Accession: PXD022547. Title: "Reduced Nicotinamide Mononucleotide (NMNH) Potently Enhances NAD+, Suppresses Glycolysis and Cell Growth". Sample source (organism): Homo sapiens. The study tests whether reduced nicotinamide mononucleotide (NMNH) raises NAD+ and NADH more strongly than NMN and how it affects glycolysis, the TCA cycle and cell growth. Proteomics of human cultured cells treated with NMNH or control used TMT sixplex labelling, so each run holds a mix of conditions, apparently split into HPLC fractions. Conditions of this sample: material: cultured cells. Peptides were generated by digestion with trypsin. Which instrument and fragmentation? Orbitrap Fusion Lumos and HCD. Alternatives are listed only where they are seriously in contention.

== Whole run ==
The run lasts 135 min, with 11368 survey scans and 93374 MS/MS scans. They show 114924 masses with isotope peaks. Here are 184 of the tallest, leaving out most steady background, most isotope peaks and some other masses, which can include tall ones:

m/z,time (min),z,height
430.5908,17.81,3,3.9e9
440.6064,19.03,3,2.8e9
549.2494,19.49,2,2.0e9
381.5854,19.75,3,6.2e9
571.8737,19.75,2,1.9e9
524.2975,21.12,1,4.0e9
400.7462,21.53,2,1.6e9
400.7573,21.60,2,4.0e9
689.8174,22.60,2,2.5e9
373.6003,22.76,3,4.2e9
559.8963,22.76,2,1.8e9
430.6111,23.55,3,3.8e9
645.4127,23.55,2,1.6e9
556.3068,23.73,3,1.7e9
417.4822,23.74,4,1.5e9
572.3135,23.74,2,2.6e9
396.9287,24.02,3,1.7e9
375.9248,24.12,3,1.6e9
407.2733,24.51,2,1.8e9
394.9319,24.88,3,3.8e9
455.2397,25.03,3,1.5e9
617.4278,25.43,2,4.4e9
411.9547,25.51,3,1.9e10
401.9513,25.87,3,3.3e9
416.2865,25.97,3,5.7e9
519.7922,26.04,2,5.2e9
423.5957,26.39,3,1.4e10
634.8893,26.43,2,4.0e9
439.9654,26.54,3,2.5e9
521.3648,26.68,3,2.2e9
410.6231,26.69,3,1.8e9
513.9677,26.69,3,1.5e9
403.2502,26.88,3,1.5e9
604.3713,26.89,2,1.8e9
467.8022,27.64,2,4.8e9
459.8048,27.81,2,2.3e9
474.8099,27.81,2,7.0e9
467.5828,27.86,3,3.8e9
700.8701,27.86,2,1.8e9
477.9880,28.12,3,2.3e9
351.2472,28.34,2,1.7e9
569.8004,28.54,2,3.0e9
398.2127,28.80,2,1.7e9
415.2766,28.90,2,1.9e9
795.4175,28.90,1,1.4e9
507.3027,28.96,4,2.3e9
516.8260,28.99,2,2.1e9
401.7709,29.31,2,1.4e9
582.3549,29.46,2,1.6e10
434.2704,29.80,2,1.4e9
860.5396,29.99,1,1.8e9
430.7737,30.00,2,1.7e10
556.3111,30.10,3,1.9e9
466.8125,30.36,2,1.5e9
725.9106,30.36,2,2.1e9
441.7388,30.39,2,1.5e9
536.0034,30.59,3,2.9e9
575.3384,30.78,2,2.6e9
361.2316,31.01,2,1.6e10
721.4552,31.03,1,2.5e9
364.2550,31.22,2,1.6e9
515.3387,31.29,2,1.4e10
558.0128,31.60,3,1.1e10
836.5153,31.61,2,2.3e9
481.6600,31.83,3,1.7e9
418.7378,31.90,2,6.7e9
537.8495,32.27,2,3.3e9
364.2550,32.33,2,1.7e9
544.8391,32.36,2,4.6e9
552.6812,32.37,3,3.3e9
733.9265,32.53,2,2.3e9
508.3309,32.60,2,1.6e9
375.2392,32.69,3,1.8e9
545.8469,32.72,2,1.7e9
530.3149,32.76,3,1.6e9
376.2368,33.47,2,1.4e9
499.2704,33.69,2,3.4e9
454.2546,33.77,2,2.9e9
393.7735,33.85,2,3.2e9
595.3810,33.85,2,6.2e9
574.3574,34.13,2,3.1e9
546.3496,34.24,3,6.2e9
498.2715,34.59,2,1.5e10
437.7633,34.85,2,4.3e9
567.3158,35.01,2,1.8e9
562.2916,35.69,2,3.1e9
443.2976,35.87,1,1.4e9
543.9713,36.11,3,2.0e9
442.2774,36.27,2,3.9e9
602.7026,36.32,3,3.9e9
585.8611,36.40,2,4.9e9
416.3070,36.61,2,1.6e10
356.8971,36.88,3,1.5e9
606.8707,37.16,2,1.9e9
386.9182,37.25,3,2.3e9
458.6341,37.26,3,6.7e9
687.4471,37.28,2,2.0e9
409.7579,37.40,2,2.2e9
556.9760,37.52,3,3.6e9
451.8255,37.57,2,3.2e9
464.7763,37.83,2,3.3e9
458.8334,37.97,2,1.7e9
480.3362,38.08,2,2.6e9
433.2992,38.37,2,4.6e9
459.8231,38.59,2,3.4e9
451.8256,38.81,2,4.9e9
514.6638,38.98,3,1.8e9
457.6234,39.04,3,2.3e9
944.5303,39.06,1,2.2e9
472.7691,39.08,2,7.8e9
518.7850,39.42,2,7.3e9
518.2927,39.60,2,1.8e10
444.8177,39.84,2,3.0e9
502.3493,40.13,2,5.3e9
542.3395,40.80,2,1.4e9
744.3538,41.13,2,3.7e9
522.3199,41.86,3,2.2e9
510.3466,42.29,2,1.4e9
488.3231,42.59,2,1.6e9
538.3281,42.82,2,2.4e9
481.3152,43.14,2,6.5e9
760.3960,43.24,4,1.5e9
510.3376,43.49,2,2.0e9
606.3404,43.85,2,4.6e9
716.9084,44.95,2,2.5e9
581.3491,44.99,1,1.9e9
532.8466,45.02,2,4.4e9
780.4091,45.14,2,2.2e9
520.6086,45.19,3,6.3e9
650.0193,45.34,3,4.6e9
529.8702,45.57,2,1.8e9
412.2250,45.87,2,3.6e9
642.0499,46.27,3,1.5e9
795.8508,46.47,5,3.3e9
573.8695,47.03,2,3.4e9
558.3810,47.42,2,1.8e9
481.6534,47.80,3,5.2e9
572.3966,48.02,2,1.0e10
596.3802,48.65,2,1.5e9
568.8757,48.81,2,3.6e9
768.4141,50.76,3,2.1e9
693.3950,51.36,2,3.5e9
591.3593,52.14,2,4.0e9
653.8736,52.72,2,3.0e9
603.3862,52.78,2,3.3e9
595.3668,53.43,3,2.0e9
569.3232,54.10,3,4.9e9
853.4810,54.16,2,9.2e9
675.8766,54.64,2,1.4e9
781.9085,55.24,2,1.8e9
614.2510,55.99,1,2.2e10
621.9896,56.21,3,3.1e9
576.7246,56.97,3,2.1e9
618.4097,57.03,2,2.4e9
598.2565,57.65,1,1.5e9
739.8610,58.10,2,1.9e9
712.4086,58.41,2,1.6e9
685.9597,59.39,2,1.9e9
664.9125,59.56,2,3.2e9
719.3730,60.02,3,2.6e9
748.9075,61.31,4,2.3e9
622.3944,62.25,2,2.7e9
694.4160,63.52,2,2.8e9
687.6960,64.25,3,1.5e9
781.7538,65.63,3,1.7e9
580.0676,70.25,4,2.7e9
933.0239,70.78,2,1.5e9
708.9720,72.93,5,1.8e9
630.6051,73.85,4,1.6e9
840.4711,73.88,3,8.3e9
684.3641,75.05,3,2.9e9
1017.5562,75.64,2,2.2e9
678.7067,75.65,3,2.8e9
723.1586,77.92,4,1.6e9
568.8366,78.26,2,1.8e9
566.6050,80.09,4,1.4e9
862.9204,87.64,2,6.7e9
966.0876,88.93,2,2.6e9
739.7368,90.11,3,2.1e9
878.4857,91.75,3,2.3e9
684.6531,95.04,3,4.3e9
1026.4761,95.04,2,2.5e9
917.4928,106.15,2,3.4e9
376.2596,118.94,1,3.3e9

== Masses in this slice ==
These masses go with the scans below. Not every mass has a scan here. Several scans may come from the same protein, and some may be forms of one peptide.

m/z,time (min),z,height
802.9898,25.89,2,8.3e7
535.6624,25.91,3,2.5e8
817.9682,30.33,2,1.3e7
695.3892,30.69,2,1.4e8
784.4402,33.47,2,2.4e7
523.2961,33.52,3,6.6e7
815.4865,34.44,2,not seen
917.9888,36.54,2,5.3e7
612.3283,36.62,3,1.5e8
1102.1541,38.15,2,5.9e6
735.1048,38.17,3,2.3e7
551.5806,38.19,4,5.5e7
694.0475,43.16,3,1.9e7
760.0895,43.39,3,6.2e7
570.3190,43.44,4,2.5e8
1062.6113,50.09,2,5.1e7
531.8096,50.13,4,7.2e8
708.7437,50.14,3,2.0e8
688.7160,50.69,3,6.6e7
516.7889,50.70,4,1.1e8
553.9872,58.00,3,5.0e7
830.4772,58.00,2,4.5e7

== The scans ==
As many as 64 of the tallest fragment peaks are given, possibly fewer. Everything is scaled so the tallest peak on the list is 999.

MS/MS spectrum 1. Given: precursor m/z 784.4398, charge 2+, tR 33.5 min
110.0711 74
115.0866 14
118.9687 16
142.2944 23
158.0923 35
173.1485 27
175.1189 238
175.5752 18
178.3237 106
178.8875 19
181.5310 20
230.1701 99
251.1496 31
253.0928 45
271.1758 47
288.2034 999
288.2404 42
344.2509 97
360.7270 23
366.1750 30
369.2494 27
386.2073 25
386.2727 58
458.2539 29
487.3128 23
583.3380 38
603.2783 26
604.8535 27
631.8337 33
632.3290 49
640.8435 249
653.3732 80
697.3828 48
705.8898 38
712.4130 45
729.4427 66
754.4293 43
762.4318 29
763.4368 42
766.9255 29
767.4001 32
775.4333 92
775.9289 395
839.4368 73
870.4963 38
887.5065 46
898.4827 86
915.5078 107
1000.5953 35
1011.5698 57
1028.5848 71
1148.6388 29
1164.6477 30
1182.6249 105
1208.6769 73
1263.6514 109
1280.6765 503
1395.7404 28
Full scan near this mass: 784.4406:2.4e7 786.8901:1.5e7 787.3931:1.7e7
Explained peaks:
mz,ion
175.1189,y1
288.2034,y2
653.3732,y5
839.4368,y7
1182.6249,y10
386.2727,b1
487.3128,b2
729.4427,b4
915.5078,b6
458.2539,b6++
1028.5848,b7
583.3380,b8++
1280.6765,b9
640.8435,b9++
697.3828,b10++
158.0923,y1-NH3
271.1758,y2-NH3
386.2073,y3-NH3
712.4130,b4-NH3
898.4827,b6-NH3
1011.5698,b7-NH3
1148.6388,b8-NH3
1263.6514,b9-NH3
631.8337,b9-H2O++
632.3290,b9-NH3++
1000.5953,a7
775.4333,p-H2O++
775.9289,p-NH3++
251.1496,int. LH
253.0928,int. HD
366.1750,int. LHD
110.0711,Imm-H
230.1701,tag ion
Call: (tmt)-RTLEGELHDLR
Certainty: 99%
Source protein: Prelamin-A/C (LMNA, P02545)

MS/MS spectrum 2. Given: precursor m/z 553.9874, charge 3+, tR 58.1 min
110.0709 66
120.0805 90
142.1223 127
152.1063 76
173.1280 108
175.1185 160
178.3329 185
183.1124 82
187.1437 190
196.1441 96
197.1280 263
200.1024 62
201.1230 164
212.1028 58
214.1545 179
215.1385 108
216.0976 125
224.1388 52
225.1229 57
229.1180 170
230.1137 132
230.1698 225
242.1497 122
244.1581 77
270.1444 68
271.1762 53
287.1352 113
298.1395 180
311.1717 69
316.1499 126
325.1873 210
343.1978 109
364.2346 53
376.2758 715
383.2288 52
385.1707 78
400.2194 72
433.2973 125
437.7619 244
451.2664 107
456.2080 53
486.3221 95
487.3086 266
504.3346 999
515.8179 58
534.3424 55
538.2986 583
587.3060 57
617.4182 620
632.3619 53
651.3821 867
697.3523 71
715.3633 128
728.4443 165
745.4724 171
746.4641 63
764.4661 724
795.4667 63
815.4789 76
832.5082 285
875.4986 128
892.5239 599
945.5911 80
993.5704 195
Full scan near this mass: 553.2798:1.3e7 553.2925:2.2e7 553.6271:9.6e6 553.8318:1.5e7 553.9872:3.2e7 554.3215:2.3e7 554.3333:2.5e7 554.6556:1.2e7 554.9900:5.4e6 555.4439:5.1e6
Explained peaks:
mz,ion
376.2758,y1
504.3346,y2
617.4182,y3
745.4724,y4
832.5082,y5
945.5911,y6
229.1180,b2
316.1499,b3
587.3060,b6
715.3633,b7
486.3221,y2-H2O
487.3086,y2-NH3
244.1581,y2-NH3++
728.4443,y4-NH3
815.4789,y5-NH3
298.1395,b3-H2O
697.3523,b7-H2O
201.1230,a2
287.1352,int. SAQ
400.2194,int. LSAQ
230.1698,tag ion
Call: IDSLSAQLSQLQK(tmt)
Certainty: 99%
Source protein: Prelamin-A/C (LMNA, P02545)

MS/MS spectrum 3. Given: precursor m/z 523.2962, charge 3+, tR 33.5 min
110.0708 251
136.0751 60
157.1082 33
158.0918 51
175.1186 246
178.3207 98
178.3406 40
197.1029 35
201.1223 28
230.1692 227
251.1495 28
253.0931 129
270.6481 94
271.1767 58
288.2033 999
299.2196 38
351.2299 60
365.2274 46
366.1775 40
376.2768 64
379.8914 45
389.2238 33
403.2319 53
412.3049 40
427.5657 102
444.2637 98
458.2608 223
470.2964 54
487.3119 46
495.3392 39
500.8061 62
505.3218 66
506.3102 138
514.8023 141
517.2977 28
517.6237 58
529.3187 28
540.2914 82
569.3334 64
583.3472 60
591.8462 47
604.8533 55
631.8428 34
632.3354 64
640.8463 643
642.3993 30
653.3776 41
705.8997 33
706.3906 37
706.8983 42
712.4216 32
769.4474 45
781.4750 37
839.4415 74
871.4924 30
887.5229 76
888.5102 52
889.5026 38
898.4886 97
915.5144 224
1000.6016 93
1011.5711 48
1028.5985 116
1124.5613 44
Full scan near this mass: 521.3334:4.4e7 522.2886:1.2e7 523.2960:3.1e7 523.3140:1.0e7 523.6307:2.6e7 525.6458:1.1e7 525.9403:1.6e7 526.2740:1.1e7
The same neutral mass as scan 1, at another charge and at about the same time. The peaks in common include scan 1's b6, b6++, b7, b9++, y1, y2, y5 and y7.
Explained peaks:
mz,ion
175.1186,y1
288.2033,y2
403.2319,y3
540.2914,y4
270.6481,y4++
653.3776,y5
839.4415,y7
365.2274,b4++
915.5144,b6
458.2608,b6++
1028.5985,b7
514.8023,b7++
640.8463,b9++
157.1082,y1-H2O
158.0918,y1-NH3
271.1767,y2-NH3
470.2964,b2-NH3
712.4216,b4-NH3
769.4474,b5-NH3
898.4886,b6-NH3
1011.5711,b7-NH3
631.8428,b9-H2O++
632.3354,b9-NH3++
887.5229,a6
1000.6016,a7
517.2977,p-H2O+++
517.6237,p-NH3+++
251.1495,int. LH
253.0931,int. HD
366.1775,int. LHD
110.0708,Imm-H
230.1692,tag ion
Call: (tmt)-RTLEGELHDLR
Certainty: 99%
Source protein: Prelamin-A/C (LMNA, P02545)

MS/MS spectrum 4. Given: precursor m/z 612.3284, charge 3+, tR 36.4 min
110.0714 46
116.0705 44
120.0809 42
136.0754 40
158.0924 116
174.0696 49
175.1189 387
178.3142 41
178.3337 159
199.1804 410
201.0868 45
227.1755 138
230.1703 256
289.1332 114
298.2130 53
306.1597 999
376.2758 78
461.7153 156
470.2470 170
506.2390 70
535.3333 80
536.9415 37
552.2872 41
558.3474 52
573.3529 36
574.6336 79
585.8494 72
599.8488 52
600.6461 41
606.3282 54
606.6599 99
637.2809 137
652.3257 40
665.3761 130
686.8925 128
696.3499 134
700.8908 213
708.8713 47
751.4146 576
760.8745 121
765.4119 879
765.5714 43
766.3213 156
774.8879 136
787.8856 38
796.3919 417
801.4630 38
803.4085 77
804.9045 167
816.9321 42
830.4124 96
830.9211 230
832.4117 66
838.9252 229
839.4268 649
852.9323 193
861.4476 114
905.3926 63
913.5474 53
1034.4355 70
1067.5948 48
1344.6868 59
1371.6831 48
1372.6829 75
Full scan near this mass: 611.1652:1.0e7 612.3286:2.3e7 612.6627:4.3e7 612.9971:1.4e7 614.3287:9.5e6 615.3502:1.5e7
Explained peaks:
mz,ion
175.1189,y1
306.1597,y2
506.2390,y4
637.2809,y5
766.3213,y6
461.7153,y7++
804.9045,y11++
536.9415,y11+++
861.4476,y12++
574.6336,y12+++
227.1755,b2
298.2130,b3
913.5474,b6
535.3333,b7++
599.8488,b8++
665.3761,b9++
700.8908,b10++
765.4119,b11++
158.0924,y1-NH3
289.1332,y2-NH3
905.3926,y7-NH3
1034.4355,y8-NH3
696.3499,y9-NH3++
760.8745,y10-NH3++
796.3919,y11-NH3++
852.9323,y12-NH3++
199.1804,a2
606.3282,p-H2O+++
606.6599,p-NH3+++
201.0868,int. AE
558.3474,int. AEK(tmt)
230.1703,tag ion
Call: LLAEK(tmt)EREMAEMR
Certainty: 99%
Source protein: Prelamin-A/C (LMNA, P02545)

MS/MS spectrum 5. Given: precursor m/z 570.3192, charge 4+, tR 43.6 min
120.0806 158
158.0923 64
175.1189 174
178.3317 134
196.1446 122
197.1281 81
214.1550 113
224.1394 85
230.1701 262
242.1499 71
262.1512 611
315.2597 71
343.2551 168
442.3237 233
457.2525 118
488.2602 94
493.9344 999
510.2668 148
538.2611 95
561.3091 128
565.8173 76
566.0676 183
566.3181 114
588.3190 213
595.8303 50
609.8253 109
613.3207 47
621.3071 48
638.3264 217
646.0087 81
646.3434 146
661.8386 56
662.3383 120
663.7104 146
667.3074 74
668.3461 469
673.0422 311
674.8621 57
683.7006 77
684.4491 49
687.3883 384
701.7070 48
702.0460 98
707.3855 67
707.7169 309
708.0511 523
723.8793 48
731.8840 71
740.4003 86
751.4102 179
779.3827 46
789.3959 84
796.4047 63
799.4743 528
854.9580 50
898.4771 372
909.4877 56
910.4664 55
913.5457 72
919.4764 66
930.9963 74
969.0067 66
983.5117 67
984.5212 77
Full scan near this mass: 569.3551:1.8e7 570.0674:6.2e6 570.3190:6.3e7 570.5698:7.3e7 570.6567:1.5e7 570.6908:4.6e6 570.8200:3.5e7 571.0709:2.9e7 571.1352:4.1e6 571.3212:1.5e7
Explained peaks:
mz,ion
175.1189,y1
262.1512,y2
538.2611,y4
667.3074,y5
740.4003,y10++
493.9344,y10+++
646.0087,y14+++
343.2551,b1
442.3237,b2
684.4491,b4
799.4743,b5
673.0422,b13+++
702.0460,b14+++
158.0923,y1-NH3
674.8621,y9-NH3++
731.8840,y10-NH3++
789.3959,y11-NH3++
910.4664,y13-NH3++
315.2597,a1
565.8173,p-H2O++++
566.0676,p-NH3++++
120.0806,Imm-F
230.1701,tag ion
566.3181,p-NH3++++ iso1
646.3434,y14+++ iso1
Call: (tmt)-LVEIDNGK(tmt)QREFESR
Certainty: 99%
Source protein: Prelamin-A/C (LMNA, P02545)

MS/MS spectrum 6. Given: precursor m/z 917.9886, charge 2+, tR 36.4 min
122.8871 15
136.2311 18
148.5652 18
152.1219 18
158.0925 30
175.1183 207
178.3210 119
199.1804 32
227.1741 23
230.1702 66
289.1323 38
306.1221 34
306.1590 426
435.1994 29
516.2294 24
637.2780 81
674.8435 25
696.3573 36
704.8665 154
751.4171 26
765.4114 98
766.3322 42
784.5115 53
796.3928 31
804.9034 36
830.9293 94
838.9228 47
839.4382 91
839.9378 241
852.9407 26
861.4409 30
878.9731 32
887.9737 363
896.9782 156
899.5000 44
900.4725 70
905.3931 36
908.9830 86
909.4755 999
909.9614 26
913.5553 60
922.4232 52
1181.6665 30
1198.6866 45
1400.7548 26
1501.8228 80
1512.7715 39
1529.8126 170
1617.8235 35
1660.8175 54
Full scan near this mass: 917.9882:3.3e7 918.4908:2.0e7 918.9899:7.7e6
Same neutral mass as scan 4, in a different charge state and at about the same time. Shared peaks include that scan's b6, b11++, y1, y2, y5, y6, y11++ and y12++.
Explained peaks:
mz,ion
175.1183,y1
306.1590,y2
435.1994,y3
637.2780,y5
766.3322,y6
922.4232,y7
704.8665,y9++
804.9034,y11++
861.4409,y12++
227.1741,b2
784.5115,b5
913.5553,b6
1198.6866,b8
1400.7548,b10
1529.8126,b11
765.4114,b11++
830.9293,b12++
158.0925,y1-NH3
289.1323,y2-NH3
905.3931,y7-NH3
696.3573,y9-NH3++
796.3928,y11-NH3++
852.9407,y12-NH3++
1181.6665,b8-NH3
1512.7715,b11-NH3
199.1804,a2
1501.8228,a11
908.9830,p-H2O++
909.4755,p-NH3++
230.1702,tag ion
Call: LLAEK(tmt)EREMAEMR
Certainty: 99%
Source protein: Prelamin-A/C (LMNA, P02545)

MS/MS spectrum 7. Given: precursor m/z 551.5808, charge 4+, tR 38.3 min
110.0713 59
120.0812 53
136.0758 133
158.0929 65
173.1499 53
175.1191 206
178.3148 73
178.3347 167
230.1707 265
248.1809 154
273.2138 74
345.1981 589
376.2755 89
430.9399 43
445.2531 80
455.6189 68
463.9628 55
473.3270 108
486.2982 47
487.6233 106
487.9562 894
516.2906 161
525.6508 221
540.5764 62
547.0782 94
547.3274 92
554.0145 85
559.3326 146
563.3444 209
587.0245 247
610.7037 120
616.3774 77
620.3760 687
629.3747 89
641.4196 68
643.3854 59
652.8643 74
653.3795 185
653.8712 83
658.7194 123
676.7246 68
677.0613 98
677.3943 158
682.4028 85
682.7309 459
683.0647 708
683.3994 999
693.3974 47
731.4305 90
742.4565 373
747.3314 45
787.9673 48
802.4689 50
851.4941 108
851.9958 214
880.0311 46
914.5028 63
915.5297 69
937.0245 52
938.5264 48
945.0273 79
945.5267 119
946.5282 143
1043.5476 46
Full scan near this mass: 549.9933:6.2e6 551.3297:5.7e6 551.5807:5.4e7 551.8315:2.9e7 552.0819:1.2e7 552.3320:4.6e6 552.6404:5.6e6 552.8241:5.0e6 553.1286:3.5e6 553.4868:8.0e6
Explained peaks:
mz,ion
175.1191,y1
445.2531,y4
516.2906,y5
629.3747,y6
742.4565,y7
914.5028,y9
1043.5476,y10
620.3760,y13+++
345.1981,b1
731.4305,b7++
487.9562,b7+++
787.9673,b8++
525.6508,b8+++
563.3444,b9+++
880.0311,b10++
587.0245,b10+++
610.7037,b11+++
677.0613,b13+++
158.0929,y1-NH3
547.0782,p-H2O++++
547.3274,p-NH3++++
230.1707,tag ion
677.3943,b13+++ iso1
Call: (tmt)-N(deam)TK(tmt)K(tmt)EGDLIAAQAR
Certainty: 99%
Source protein: Prelamin-A/C (LMNA, P02545)

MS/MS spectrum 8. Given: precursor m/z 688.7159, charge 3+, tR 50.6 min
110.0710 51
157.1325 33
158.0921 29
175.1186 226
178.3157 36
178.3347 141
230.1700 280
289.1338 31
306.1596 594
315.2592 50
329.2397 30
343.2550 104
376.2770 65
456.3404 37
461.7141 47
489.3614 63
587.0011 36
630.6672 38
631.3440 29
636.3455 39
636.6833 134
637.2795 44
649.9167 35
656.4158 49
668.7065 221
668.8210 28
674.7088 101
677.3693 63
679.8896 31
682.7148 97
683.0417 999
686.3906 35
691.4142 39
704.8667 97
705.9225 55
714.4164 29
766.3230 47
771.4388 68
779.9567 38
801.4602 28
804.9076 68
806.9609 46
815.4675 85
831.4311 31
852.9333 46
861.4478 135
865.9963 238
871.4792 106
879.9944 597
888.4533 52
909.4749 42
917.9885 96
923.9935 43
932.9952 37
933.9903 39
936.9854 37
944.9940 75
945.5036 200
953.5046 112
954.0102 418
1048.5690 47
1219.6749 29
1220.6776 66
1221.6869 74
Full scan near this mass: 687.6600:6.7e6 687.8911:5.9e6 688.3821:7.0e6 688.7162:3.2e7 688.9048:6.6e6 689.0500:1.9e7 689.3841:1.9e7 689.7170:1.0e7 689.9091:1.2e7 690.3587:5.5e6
Against scan 4, the neutral mass is about 229.16 Da heavier. Shared peaks include that scan's y1, y2, y5, y6, y7++, y11++ and y12++. Shifted by that mass, divided by the ion's charge: that scan's b2 to 456.3404, b7++ to 649.9167, b9++ to 779.9567, b10++ to 815.4675, b11++ to 879.9944.
Explained peaks:
mz,ion
175.1186,y1
306.1596,y2
637.2795,y5
766.3230,y6
461.7141,y7++
704.8667,y9++
804.9076,y11++
861.4478,y12++
343.2550,b1
456.3404,b2
656.4158,b4
649.9167,b7++
779.9567,b9++
815.4675,b10++
879.9944,b11++
945.5036,b12++
158.0921,y1-NH3
289.1338,y2-NH3
852.9333,y12-NH3++
705.9225,b8-NH3++
771.4388,b9-NH3++
806.9609,b10-NH3++
871.4792,b11-NH3++
315.2592,a1
682.7148,p-H2O+++
683.0417,p-NH3+++
230.1700,tag ion
Call: (tmt)-LLAEK(tmt)EREMAEMR
Certainty: 99%
Source protein: Prelamin-A/C (LMNA, P02545)
Looks chimeric with: (tmt)-VLEDSDLK(tmt), 2+, precursor 688.90. Ions: y1 376.2770, y2 489.3614, b4 686.3906, y4 691.4142, b6 888.4533, y7 1048.5690

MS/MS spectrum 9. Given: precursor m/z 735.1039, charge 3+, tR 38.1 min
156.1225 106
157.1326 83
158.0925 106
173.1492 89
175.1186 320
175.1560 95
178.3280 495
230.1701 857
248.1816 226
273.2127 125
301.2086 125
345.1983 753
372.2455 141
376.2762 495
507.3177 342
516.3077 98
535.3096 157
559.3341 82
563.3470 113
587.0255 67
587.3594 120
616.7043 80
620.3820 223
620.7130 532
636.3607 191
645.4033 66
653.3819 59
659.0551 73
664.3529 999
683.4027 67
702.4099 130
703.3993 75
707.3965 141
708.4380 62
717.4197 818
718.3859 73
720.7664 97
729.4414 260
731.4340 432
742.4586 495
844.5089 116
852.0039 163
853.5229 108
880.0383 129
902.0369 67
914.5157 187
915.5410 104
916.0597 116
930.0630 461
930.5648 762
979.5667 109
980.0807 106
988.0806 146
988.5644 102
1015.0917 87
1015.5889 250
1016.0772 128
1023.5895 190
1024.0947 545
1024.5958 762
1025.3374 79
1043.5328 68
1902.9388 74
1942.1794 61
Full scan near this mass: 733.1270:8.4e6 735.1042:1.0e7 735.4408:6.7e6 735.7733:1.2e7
Same neutral mass as scan 7, at another charge and at about the same time. The peaks in common include that scan's b1, b7++, b10++, y1, y7, y9 and y10.
Explained peaks:
mz,ion
175.1186,y1
742.4586,y7
914.5157,y9
1043.5328,y10
930.0630,y13++
345.1983,b1
645.4033,b5++
731.4340,b7++
844.5089,b9++
880.0383,b10++
915.5410,b11++
979.5667,b12++
1015.0917,b13++
158.0925,y1-NH3
729.4414,p-NH3+++
230.1701,tag ion
930.5648,y13++ iso1
Call: (tmt)-N(deam)TK(tmt)K(tmt)EGDLIAAQAR
Certainty: 99%
Source protein: Prelamin-A/C (LMNA, P02545)

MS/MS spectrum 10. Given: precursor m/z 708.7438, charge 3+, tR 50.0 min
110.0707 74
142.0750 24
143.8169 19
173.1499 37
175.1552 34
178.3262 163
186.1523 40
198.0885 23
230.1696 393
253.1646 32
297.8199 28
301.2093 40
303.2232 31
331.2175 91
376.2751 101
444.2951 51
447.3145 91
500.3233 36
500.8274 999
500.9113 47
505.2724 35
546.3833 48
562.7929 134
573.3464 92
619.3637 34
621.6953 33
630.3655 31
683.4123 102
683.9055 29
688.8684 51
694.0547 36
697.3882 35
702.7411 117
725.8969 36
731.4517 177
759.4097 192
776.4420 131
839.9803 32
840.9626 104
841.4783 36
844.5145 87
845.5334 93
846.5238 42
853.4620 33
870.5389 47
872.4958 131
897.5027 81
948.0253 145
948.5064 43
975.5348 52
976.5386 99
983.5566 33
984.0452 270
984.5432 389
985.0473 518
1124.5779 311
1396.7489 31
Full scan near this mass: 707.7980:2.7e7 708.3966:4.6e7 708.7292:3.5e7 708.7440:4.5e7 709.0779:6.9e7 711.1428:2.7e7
Explained peaks:
mz,ion
376.2751,y1
447.3145,y2
546.3833,y3
731.4517,y5
500.8274,y7++
683.4123,y10++
776.4420,y12++
840.9626,y13++
897.5027,y14++
331.2175,b1
444.2951,b2
573.3464,b3
630.3655,b4
759.4097,b5
872.4958,b6
505.2724,b7++
1124.5779,b8
562.7929,b8++
697.3882,b10++
725.8969,b11++
870.5389,y6-NH3
688.8684,b10-NH3++
303.2232,a1
702.7411,p-H2O+++
110.0707,Imm-H
230.1696,tag ion
Call: (tmt)-TLEGELHDLRGQVAK(tmt)
Certainty: 99%
Source protein: Prelamin-A/C (LMNA, P02545)

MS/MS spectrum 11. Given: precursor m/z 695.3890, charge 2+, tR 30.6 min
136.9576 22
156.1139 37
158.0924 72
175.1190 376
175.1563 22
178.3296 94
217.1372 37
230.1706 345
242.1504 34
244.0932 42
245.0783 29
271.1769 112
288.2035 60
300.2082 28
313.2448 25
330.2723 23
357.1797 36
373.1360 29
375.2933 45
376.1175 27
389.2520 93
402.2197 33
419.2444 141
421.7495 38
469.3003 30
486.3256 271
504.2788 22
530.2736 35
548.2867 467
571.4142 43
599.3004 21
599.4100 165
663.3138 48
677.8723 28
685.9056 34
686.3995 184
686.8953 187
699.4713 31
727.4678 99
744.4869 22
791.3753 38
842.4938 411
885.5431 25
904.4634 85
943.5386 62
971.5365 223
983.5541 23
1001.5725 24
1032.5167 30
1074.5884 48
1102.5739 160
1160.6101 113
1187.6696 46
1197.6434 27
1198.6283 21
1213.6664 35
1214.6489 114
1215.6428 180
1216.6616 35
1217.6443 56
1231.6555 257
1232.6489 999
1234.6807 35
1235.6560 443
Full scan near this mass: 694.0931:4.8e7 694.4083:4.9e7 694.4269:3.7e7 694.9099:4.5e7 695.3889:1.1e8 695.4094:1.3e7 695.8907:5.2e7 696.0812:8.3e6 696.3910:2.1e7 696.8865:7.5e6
Explained peaks:
mz,ion
175.1190,y1
288.2035,y2
419.2444,y3
548.2867,y4
663.3138,y5
791.3753,y6
904.4634,y7
1032.5167,y8
486.3256,b2
599.4100,b3
727.4678,b4
842.4938,b5
421.7495,b5++
971.5365,b6
1102.5739,b7
158.0924,y1-NH3
271.1769,y2-NH3
402.2197,y3-NH3
530.2736,y4-H2O
469.3003,b2-NH3
1197.6434,b8-H2O
1198.6283,b8-NH3
330.2723,a1
571.4142,a3
699.4713,a4
943.5386,a6
1074.5884,a7
242.1504,int. QL
244.0932,int. QD
245.0783,int. DE
357.1797,int. LQD
373.1360,int. QDE
376.1175,int. DEM
230.1706,tag ion
Call: (tmt)-KQLQDEMLR
Certainty: 80%
Competing matches: K(tmt)QLQDEMLR, probability 20%
Source protein: Prelamin-A/C (LMNA, P02545)

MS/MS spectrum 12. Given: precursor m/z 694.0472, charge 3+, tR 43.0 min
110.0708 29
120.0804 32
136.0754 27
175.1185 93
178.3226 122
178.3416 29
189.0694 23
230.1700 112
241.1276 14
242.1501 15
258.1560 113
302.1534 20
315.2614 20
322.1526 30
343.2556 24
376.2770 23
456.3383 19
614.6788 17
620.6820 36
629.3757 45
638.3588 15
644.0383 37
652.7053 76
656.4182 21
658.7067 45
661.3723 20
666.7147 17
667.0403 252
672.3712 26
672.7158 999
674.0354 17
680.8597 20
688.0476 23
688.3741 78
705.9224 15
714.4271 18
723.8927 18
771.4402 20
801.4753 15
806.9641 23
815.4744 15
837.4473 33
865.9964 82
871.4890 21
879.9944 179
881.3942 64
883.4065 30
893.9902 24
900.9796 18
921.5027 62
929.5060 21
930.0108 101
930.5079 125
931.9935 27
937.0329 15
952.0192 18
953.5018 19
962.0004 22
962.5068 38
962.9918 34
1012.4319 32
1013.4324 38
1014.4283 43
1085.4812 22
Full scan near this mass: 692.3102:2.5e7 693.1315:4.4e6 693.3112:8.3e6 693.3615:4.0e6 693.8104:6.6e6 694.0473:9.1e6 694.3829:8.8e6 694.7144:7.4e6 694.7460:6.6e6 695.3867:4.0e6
Compared with scan 8, this peptide measures about 15.99 Da heavier. Recurring here: that scan's b1, b2, b4, b10++, b11++ and y1. Moved by the same mass, divided by the ion's charge: scan 8's b12++ to 953.5018, y2 to 322.1526.
Explained peaks:
mz,ion
175.1185,y1
322.1526,y2
343.2556,b1
456.3383,b2
656.4182,b4
714.4271,b8++
815.4744,b10++
879.9944,b11++
953.5018,b12++
258.1560,y2-CH4SO
705.9224,b8-NH3++
771.4402,b9-NH3++
806.9641,b10-NH3++
871.4890,b11-NH3++
315.2614,a1
672.7158,p-CH4SO+++
688.0476,p-H2O+++
688.3741,p-NH3+++
230.1700,tag ion
Call: (tmt)-LLAEK(tmt)EREMAEM(ox)R
Certainty: 99%
Source protein: Prelamin-A/C (LMNA, P02545)

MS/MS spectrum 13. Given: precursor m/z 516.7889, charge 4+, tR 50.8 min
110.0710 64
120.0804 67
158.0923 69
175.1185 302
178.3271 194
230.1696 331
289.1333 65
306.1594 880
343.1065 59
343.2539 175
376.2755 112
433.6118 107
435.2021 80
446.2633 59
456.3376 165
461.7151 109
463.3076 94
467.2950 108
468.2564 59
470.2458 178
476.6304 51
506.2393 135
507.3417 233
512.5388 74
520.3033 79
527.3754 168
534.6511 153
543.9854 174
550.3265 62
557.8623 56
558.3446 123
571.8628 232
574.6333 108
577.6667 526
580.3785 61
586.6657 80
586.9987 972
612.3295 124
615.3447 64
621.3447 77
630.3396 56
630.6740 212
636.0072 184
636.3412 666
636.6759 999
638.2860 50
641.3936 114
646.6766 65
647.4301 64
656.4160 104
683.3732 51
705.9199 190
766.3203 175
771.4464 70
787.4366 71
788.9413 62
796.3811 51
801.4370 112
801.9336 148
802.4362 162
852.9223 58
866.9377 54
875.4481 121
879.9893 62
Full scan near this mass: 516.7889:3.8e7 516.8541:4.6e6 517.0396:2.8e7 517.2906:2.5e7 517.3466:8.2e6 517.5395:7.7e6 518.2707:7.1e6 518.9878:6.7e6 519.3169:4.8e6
Same neutral mass as scan 8, at another charge and at about the same time. The peaks in common include scan 8's b1, b2, b4, b11++, y1, y2, y6 and y7++.
Explained peaks:
mz,ion
175.1185,y1
306.1594,y2
435.2021,y3
506.2393,y4
766.3203,y6
461.7151,y7++
470.2458,y9+++
574.6333,y12+++
343.2539,b1
456.3376,b2
527.3754,b3
656.4160,b4
507.3417,b5++
571.8628,b6++
433.6118,b7+++
476.6304,b8+++
520.3033,b9+++
543.9854,b10+++
879.9893,b11++
586.9987,b11+++
630.6740,b12+++
158.0923,y1-NH3
289.1333,y2-NH3
641.3936,b7-NH3++
705.9199,b8-NH3++
771.4464,b9-NH3++
558.3446,int. AEK(tmt)
230.1696,tag ion
Call: (tmt)-LLAEK(tmt)EREMAEMR
Certainty: 99%
Source protein: Prelamin-A/C (LMNA, P02545)

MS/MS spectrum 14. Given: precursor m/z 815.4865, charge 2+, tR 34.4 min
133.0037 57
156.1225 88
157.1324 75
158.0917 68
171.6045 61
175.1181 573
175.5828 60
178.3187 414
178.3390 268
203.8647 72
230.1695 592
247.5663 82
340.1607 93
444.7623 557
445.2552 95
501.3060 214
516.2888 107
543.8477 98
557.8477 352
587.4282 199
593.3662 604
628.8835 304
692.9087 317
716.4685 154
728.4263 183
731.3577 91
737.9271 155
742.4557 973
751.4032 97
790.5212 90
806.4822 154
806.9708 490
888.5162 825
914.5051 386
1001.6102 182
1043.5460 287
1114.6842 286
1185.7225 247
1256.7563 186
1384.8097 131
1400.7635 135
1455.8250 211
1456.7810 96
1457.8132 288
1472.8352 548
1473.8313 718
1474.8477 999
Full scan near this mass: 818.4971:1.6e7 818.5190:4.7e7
Compared with scan 9, the neutral mass is about 573.33 Da lighter. Recurring here: scan 9's y1, y7, y9 and y10. Shifted by that mass, divided by the ion's charge: scan 9's b9++ to 557.8477 (b6++ here), b10++ to 593.3662 (b7++ here), b11++ to 628.8835 (b8++ here), b12++ to 692.9087 (b9++ here), b13++ to 728.4263 (b10++ here).
Explained peaks:
mz,ion
175.1181,y1
445.2552,y4
516.2888,y5
742.4557,y7
914.5051,y9
1043.5460,y10
587.4282,b1
716.4685,b2
888.5162,b4
1001.6102,b5
501.3060,b5++
1114.6842,b6
557.8477,b6++
1185.7225,b7
593.3662,b7++
1256.7563,b8
628.8835,b8++
1384.8097,b9
692.9087,b9++
728.4263,b10++
158.0917,y1-NH3
806.4822,p-H2O++
806.9708,p-NH3++
230.1695,tag ion
Call: (tmt)-K(tmt)EGDLIAAQAR
Certainty: 99%
Source protein: Prelamin-A/C (LMNA, P02545)

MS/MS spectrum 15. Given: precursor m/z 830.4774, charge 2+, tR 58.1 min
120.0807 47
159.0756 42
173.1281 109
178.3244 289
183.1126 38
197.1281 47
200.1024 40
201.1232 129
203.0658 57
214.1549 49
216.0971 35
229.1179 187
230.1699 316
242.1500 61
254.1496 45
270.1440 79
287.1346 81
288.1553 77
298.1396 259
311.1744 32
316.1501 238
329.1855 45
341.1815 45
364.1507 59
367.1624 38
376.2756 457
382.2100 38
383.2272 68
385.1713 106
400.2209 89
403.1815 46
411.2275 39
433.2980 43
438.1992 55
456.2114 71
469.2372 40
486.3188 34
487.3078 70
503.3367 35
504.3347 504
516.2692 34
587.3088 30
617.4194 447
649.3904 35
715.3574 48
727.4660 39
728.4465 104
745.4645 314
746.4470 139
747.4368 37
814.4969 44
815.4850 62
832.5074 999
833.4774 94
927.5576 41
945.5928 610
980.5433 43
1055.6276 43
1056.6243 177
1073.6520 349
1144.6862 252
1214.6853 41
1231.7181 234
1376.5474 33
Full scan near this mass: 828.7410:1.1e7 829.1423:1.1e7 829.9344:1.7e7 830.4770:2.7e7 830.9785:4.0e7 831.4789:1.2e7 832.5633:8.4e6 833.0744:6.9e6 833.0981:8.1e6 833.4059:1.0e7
The same neutral mass as scan 2, in a different charge state and at about the same time. Recurring here: that scan's b3, b6, b7, y1, y2, y3, y5 and y6.
Explained peaks:
mz,ion
376.2756,y1
504.3347,y2
617.4194,y3
832.5074,y5
945.5928,y6
1073.6520,y7
1144.6862,y8
1231.7181,y9
229.1179,b2
316.1501,b3
516.2692,b5
587.3088,b6
715.3574,b7
487.3078,y2-NH3
727.4660,y4-H2O
728.4465,y4-NH3
814.4969,y5-H2O
815.4850,y5-NH3
1056.6243,y7-NH3
1214.6853,y9-NH3
298.1396,b3-H2O
411.2275,b4-H2O
201.1232,a2
288.1553,a3
159.0756,int. SA
200.1024,int. AQ
203.0658,int. DS
214.1549,int. QL-CO
216.0971,int. SQ
242.1500,int. QL
287.1346,int. SAQ
400.2209,int. LSAQ
403.1815,int. DSLS
230.1699,tag ion
Call: IDSLSAQLSQLQK(tmt)
Certainty: 99%
Source protein: Prelamin-A/C (LMNA, P02545)

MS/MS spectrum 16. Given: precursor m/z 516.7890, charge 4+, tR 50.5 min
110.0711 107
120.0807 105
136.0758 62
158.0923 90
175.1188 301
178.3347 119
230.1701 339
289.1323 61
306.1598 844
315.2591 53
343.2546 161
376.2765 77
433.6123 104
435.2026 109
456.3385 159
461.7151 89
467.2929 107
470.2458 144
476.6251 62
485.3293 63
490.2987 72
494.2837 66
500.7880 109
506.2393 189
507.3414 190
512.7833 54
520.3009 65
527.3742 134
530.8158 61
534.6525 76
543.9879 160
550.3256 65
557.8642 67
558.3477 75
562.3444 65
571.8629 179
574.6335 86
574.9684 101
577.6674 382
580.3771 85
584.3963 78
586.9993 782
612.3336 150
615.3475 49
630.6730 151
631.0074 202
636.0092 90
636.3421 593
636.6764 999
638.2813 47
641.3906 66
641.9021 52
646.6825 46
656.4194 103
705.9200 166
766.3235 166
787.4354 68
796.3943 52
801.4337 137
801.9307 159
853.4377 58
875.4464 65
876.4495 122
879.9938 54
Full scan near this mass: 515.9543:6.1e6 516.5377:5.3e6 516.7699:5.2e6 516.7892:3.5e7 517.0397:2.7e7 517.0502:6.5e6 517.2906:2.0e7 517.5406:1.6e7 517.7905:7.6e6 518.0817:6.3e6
The same precursor as scan 13 and at about the same time. Shared peaks include scan 13's y1, y2, y3, y4, y6, y7++, y9+++ and y12+++.
Explained peaks:
mz,ion
175.1188,y1
306.1598,y2
435.2026,y3
506.2393,y4
766.3235,y6
461.7151,y7++
470.2458,y9+++
574.6335,y12+++
343.2546,b1
456.3385,b2
527.3742,b3
656.4194,b4
507.3414,b5++
571.8629,b6++
433.6123,b7+++
476.6251,b8+++
520.3009,b9+++
543.9879,b10+++
879.9938,b11++
586.9993,b11+++
630.6730,b12+++
158.0923,y1-NH3
289.1323,y2-NH3
796.3943,y11-NH3++
705.9200,b8-NH3++
315.2591,a1
558.3477,int. AEK(tmt)
230.1701,tag ion
574.9684,y12+++ iso1
631.0074,b12+++ iso1
Call: (tmt)-LLAEK(tmt)EREMAEMR
Certainty: 99%
Source protein: Prelamin-A/C (LMNA, P02545)

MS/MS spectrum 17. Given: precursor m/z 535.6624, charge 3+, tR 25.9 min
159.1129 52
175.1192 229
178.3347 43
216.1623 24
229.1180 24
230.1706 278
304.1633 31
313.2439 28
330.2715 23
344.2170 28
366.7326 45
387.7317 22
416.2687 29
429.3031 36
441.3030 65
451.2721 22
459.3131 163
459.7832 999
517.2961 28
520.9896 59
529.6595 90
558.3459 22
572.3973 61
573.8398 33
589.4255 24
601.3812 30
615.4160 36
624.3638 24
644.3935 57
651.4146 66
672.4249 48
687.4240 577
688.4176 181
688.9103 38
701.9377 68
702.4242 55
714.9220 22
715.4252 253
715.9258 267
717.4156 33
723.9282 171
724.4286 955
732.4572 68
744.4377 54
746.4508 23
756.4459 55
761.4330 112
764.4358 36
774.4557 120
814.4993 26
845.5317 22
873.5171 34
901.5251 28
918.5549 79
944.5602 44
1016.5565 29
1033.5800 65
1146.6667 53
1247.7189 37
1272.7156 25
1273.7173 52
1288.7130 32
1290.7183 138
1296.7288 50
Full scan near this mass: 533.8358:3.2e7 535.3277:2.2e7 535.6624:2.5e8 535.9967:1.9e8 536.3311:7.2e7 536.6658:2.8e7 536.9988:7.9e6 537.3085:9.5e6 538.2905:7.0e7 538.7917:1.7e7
Explained peaks:
mz,ion
175.1192,y1
304.1633,y2
732.4572,y4
366.7326,y4++
416.2687,y5++
918.5549,y6
459.7832,y6++
1033.5800,y7
517.2961,y7++
1146.6667,y8
573.8398,y8++
1247.7189,y9
624.3638,y9++
459.3131,b2
572.3973,b3
687.4240,b4
344.2170,b4++
774.4557,b5
387.7317,b5++
873.5171,b6
944.5602,b7
651.4146,b8++
644.3935,y3-NH3
715.4252,y4-NH3
814.4993,y5-NH3
901.5251,y6-NH3
451.2721,y6-NH3++
1016.5565,y7-NH3
441.3030,b2-H2O
756.4459,b5-H2O
330.2715,a1
845.5317,a6
529.6595,p-H2O+++
229.1180,int. LD
429.3031,int. AK(tmt)
558.3459,int. AK(tmt)E
230.1706,tag ion
Call: (tmt)-KTLDSVAK(tmt)ER
Certainty: 55%
Competing matches: K(tmt)TLDSVAK(tmt)ER, probability 40%
Source protein: Prelamin-A/C (LMNA, P02545)

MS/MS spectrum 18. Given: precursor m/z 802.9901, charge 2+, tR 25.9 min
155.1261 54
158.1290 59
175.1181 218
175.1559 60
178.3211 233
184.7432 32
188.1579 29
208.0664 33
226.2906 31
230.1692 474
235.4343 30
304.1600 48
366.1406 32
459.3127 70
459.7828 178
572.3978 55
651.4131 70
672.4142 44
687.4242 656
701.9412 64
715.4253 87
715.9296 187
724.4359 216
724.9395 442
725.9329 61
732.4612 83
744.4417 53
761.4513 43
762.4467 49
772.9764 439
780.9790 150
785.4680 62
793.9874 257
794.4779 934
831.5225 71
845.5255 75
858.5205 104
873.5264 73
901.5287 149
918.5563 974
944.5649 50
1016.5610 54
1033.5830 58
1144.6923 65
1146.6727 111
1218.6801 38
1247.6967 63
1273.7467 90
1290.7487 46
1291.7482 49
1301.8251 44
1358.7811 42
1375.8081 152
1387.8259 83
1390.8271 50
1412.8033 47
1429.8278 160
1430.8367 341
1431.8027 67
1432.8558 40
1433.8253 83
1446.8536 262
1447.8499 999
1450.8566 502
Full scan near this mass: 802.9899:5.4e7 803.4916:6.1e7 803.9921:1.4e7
Explained peaks:
mz,ion
175.1181,y1
304.1600,y2
732.4612,y4
831.5225,y5
918.5563,y6
459.7828,y6++
1033.5830,y7
1146.6727,y8
1247.6967,y9
459.3127,b2
572.3978,b3
687.4242,b4
873.5264,b6
944.5649,b7
1301.8251,b8
651.4131,b8++
1430.8367,b9
715.9296,b9++
715.4253,y4-NH3
901.5287,y6-NH3
1016.5610,y7-NH3
845.5255,a6
793.9874,p-H2O++
794.4779,p-NH3++
230.1692,tag ion
Call: (tmt)-KTLDSVAK(tmt)ER
Certainty: 95%
Source protein: Prelamin-A/C (LMNA, P02545)

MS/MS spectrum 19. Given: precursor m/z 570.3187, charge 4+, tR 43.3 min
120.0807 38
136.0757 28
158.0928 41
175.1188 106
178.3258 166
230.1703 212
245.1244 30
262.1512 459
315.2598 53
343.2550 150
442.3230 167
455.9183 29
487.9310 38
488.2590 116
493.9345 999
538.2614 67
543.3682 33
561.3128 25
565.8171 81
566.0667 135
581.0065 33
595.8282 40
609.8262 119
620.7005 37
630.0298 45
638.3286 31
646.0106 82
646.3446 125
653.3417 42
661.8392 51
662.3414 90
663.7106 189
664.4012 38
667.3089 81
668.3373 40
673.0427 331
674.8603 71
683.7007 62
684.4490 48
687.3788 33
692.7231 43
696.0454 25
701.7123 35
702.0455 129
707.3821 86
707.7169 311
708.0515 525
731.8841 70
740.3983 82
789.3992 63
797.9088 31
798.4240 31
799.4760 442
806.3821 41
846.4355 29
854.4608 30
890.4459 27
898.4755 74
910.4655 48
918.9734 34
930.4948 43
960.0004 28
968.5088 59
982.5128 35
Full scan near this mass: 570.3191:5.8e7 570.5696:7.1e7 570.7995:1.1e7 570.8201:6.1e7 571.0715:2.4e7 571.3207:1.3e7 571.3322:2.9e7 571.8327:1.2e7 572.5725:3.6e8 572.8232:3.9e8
The same precursor as scan 5 and at about the same time. Shared peaks include scan 5's b13+++, y1, y2, y4, y5, y10++, y10+++ and y14+++.
Explained peaks:
mz,ion
175.1188,y1
262.1512,y2
538.2614,y4
667.3089,y5
455.9183,y9+++
740.3983,y10++
493.9345,y10+++
797.9088,y11++
854.4608,y12++
918.9734,y13++
968.5088,y14++
646.0106,y14+++
343.2550,b1
442.3230,b2
684.4490,b4
799.4760,b5
664.4012,b8++
581.0065,b11+++
630.0298,b12+++
673.0427,b13+++
158.0928,y1-NH3
245.1244,y2-NH3
806.3821,y6-NH3
674.8603,y9-NH3++
731.8841,y10-NH3++
789.3992,y11-NH3++
910.4655,y13-NH3++
960.0004,y14-NH3++
315.2598,a1
543.3682,a3
565.8171,p-H2O++++
566.0667,p-NH3++++
120.0807,Imm-F
230.1703,tag ion
646.3446,y14+++ iso1
Call: (tmt)-LVEIDNGK(tmt)QREFESR
Certainty: 99%
Source protein: Prelamin-A/C (LMNA, P02545)

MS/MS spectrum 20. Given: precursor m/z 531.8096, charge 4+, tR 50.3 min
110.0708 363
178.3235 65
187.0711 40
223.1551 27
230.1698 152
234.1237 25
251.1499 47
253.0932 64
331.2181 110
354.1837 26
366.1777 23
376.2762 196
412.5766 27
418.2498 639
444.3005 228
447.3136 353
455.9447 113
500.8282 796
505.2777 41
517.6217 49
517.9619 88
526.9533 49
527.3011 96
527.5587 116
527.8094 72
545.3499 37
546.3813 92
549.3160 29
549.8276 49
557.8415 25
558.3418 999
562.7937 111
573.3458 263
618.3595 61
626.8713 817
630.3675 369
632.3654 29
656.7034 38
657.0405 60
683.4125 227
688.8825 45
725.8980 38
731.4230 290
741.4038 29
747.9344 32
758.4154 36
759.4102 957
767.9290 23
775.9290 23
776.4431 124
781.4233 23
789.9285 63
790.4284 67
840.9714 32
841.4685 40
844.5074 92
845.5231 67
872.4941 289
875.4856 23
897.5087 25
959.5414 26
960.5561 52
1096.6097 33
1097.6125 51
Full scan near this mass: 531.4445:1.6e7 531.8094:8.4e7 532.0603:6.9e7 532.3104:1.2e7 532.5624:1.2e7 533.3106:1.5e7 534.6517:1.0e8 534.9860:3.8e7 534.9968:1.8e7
Same neutral mass as scan 10, in a different charge state and at about the same time. Shared peaks include that scan's y1, y2, y3, y7++, y10++, y12++, y13++ and y14++.
Explained peaks:
mz,ion
376.2762,y1
447.3136,y2
546.3813,y3
500.8282,y7++
558.3418,y8++
626.8713,y9++
418.2498,y9+++
683.4125,y10++
455.9447,y10+++
747.9344,y11++
776.4431,y12++
517.9619,y12+++
840.9714,y13++
897.5087,y14++
331.2181,b1
444.3005,b2
573.3458,b3
630.3675,b4
759.4102,b5
872.4941,b6
505.2777,b7++
562.7937,b8++
725.8980,b11++
789.9285,b12++
526.9533,b12+++
549.8276,y8-NH3++
618.3595,y9-NH3++
767.9290,y12-NH3++
741.4038,b5-H2O
545.3499,a3
527.5587,p-NH3++++
187.0711,int. EG
223.1551,int. LH-CO
251.1499,int. LH
253.0932,int. HD
366.1777,int. LHD
110.0708,Imm-H
230.1698,tag ion
527.8094,p-NH3++++ iso1
790.4284,b12++ iso1
841.4685,y13++ iso1
Call: (tmt)-TLEGELHDLRGQVAK(tmt)
Certainty: 99%
Source protein: Prelamin-A/C (LMNA, P02545)

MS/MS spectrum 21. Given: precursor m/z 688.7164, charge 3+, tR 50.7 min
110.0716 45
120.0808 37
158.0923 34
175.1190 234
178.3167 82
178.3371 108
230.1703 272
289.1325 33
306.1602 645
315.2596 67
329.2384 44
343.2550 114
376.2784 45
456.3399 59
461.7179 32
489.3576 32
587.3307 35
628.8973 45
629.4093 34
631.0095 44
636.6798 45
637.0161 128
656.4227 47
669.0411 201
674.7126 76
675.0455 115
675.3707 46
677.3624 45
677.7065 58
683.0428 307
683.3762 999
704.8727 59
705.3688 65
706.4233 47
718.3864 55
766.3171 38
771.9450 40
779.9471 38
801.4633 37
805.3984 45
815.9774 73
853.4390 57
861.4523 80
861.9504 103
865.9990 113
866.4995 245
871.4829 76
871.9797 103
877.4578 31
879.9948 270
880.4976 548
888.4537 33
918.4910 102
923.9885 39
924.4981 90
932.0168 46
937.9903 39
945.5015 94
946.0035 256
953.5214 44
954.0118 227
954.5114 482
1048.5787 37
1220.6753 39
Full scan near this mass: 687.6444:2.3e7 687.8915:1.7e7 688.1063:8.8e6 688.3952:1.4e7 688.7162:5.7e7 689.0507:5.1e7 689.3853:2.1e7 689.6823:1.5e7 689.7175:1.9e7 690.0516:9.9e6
The same neutral mass as scan 16, at another charge and at about the same time. Recurring here: scan 16's b1, b2, b4, b11++, y1, y2, y6 and y7++.
Explained peaks:
mz,ion
175.1190,y1
306.1602,y2
766.3171,y6
461.7179,y7++
704.8727,y9++
861.4523,y12++
343.2550,b1
456.3399,b2
656.4227,b4
779.9471,b9++
879.9948,b11++
945.5015,b12++
158.0923,y1-NH3
289.1325,y2-NH3
871.4829,b11-NH3++
315.2596,a1
683.0428,p-NH3+++
230.1703,tag ion
705.3688,y9++ iso1
861.9504,y12++ iso1
871.9797,b11-NH3++ iso1
880.4976,b11++ iso1
Call: (tmt)-LLAEK(tmt)EREMAEMR
Certainty: 99%
Source protein: Prelamin-A/C (LMNA, P02545)

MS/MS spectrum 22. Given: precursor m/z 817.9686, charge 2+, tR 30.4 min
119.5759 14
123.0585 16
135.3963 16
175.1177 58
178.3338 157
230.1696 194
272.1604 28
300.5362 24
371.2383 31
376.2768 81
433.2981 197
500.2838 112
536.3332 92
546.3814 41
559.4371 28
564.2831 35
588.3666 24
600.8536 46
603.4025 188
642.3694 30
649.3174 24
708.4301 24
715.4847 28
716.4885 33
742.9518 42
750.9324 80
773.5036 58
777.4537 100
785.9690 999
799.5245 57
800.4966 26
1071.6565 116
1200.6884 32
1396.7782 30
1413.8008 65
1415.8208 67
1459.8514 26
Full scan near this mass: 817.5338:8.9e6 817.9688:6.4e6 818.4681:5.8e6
Explained peaks:
mz,ion
175.1177,y1
564.2831,y4
715.4847,b2
1071.6565,b5
536.3332,b5++
1200.6884,b6
600.8536,b6++
371.2383,y3-CH4SO
500.2838,y4-CH4SO
559.4371,a1
785.9690,p-CH4SO++
230.1696,tag ion
Call: (tmt)-K(tmt)QLQDEM(ox)LR
Certainty: 90%
Source protein: Prelamin-A/C (LMNA, P02545)

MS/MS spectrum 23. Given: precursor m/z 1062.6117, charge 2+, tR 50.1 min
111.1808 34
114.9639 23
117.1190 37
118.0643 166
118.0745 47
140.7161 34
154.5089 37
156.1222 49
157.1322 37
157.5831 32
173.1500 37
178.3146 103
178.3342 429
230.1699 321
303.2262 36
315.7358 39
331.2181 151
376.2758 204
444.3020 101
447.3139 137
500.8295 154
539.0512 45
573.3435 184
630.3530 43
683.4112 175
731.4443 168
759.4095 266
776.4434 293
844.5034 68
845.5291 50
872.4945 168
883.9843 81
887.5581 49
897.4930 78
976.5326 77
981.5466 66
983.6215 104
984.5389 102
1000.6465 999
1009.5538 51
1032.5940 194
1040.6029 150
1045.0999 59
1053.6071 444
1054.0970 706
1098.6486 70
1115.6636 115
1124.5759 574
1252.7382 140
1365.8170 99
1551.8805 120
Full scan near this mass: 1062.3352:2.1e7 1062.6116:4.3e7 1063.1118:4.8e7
The same neutral mass as scan 20, in a different charge state and at about the same time. Recurring here: scan 20's b3, b5, b6, y1, y2, y7++, y10++ and y12++.
Explained peaks:
mz,ion
376.2758,y1
447.3139,y2
887.5581,y6
1000.6465,y7
500.8295,y7++
1115.6636,y8
1252.7382,y9
1365.8170,y10
683.4112,y10++
1551.8805,y12
776.4434,y12++
331.2181,b1
444.3020,b2
573.3435,b3
759.4095,b5
872.4945,b6
1009.5538,b7
1124.5759,b8
983.6215,y7-NH3
1098.6486,y8-NH3
303.2262,a1
844.5034,a6
1053.6071,p-H2O++
1054.0970,p-NH3++
230.1699,tag ion
Call: (tmt)-TLEGELHDLRGQVAK(tmt)
Certainty: 99%
Source protein: Prelamin-A/C (LMNA, P02545)

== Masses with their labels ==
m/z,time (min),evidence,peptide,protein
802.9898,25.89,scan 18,(tmt)-KTLDSVAK(tmt)ER,LMNA
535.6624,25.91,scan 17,(tmt)-KTLDSVAK(tmt)ER (site uncertain),LMNA
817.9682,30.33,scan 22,(tmt)-K(tmt)QLQDEM(ox)LR,LMNA
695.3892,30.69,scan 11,(tmt)-KQLQDEMLR (site uncertain),LMNA
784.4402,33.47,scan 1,(tmt)-RTLEGELHDLR,LMNA
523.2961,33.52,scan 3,(tmt)-RTLEGELHDLR,LMNA
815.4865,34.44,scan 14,(tmt)-K(tmt)EGDLIAAQAR,LMNA
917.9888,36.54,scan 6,LLAEK(tmt)EREMAEMR,LMNA
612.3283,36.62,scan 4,LLAEK(tmt)EREMAEMR,LMNA
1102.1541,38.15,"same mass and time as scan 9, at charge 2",(tmt)-N(deam)TK(tmt)K(tmt)EGDLIAAQAR,LMNA
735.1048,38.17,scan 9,(tmt)-N(deam)TK(tmt)K(tmt)EGDLIAAQAR,LMNA
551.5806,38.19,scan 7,(tmt)-N(deam)TK(tmt)K(tmt)EGDLIAAQAR,LMNA
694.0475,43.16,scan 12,(tmt)-LLAEK(tmt)EREMAEM(ox)R,LMNA
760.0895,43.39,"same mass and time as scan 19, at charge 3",(tmt)-LVEIDNGK(tmt)QREFESR,LMNA
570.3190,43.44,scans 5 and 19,(tmt)-LVEIDNGK(tmt)QREFESR,LMNA
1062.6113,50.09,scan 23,(tmt)-TLEGELHDLRGQVAK(tmt),LMNA
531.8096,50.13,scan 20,(tmt)-TLEGELHDLRGQVAK(tmt),LMNA
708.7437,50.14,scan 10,(tmt)-TLEGELHDLRGQVAK(tmt),LMNA
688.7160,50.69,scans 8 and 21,(tmt)-LLAEK(tmt)EREMAEMR,LMNA
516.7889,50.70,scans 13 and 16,(tmt)-LLAEK(tmt)EREMAEMR,LMNA
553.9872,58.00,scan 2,IDSLSAQLSQLQK(tmt),LMNA
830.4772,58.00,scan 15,IDSLSAQLSQLQK(tmt),LMNA

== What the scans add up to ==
- Scans 1, 2, 3, 4, 5, 6, 7, 8, 9, 10, 11, 12, 13, 14, 15, 16, 17, 18, 19, 20, 21, 22 and 23: 9 peptides of Prelamin-A/C (LMNA, P02545). These scans cover residues 90-99, 120-133, 156-171, 181-189, 226-240, 299-311 and 337-349 of its 664 residues.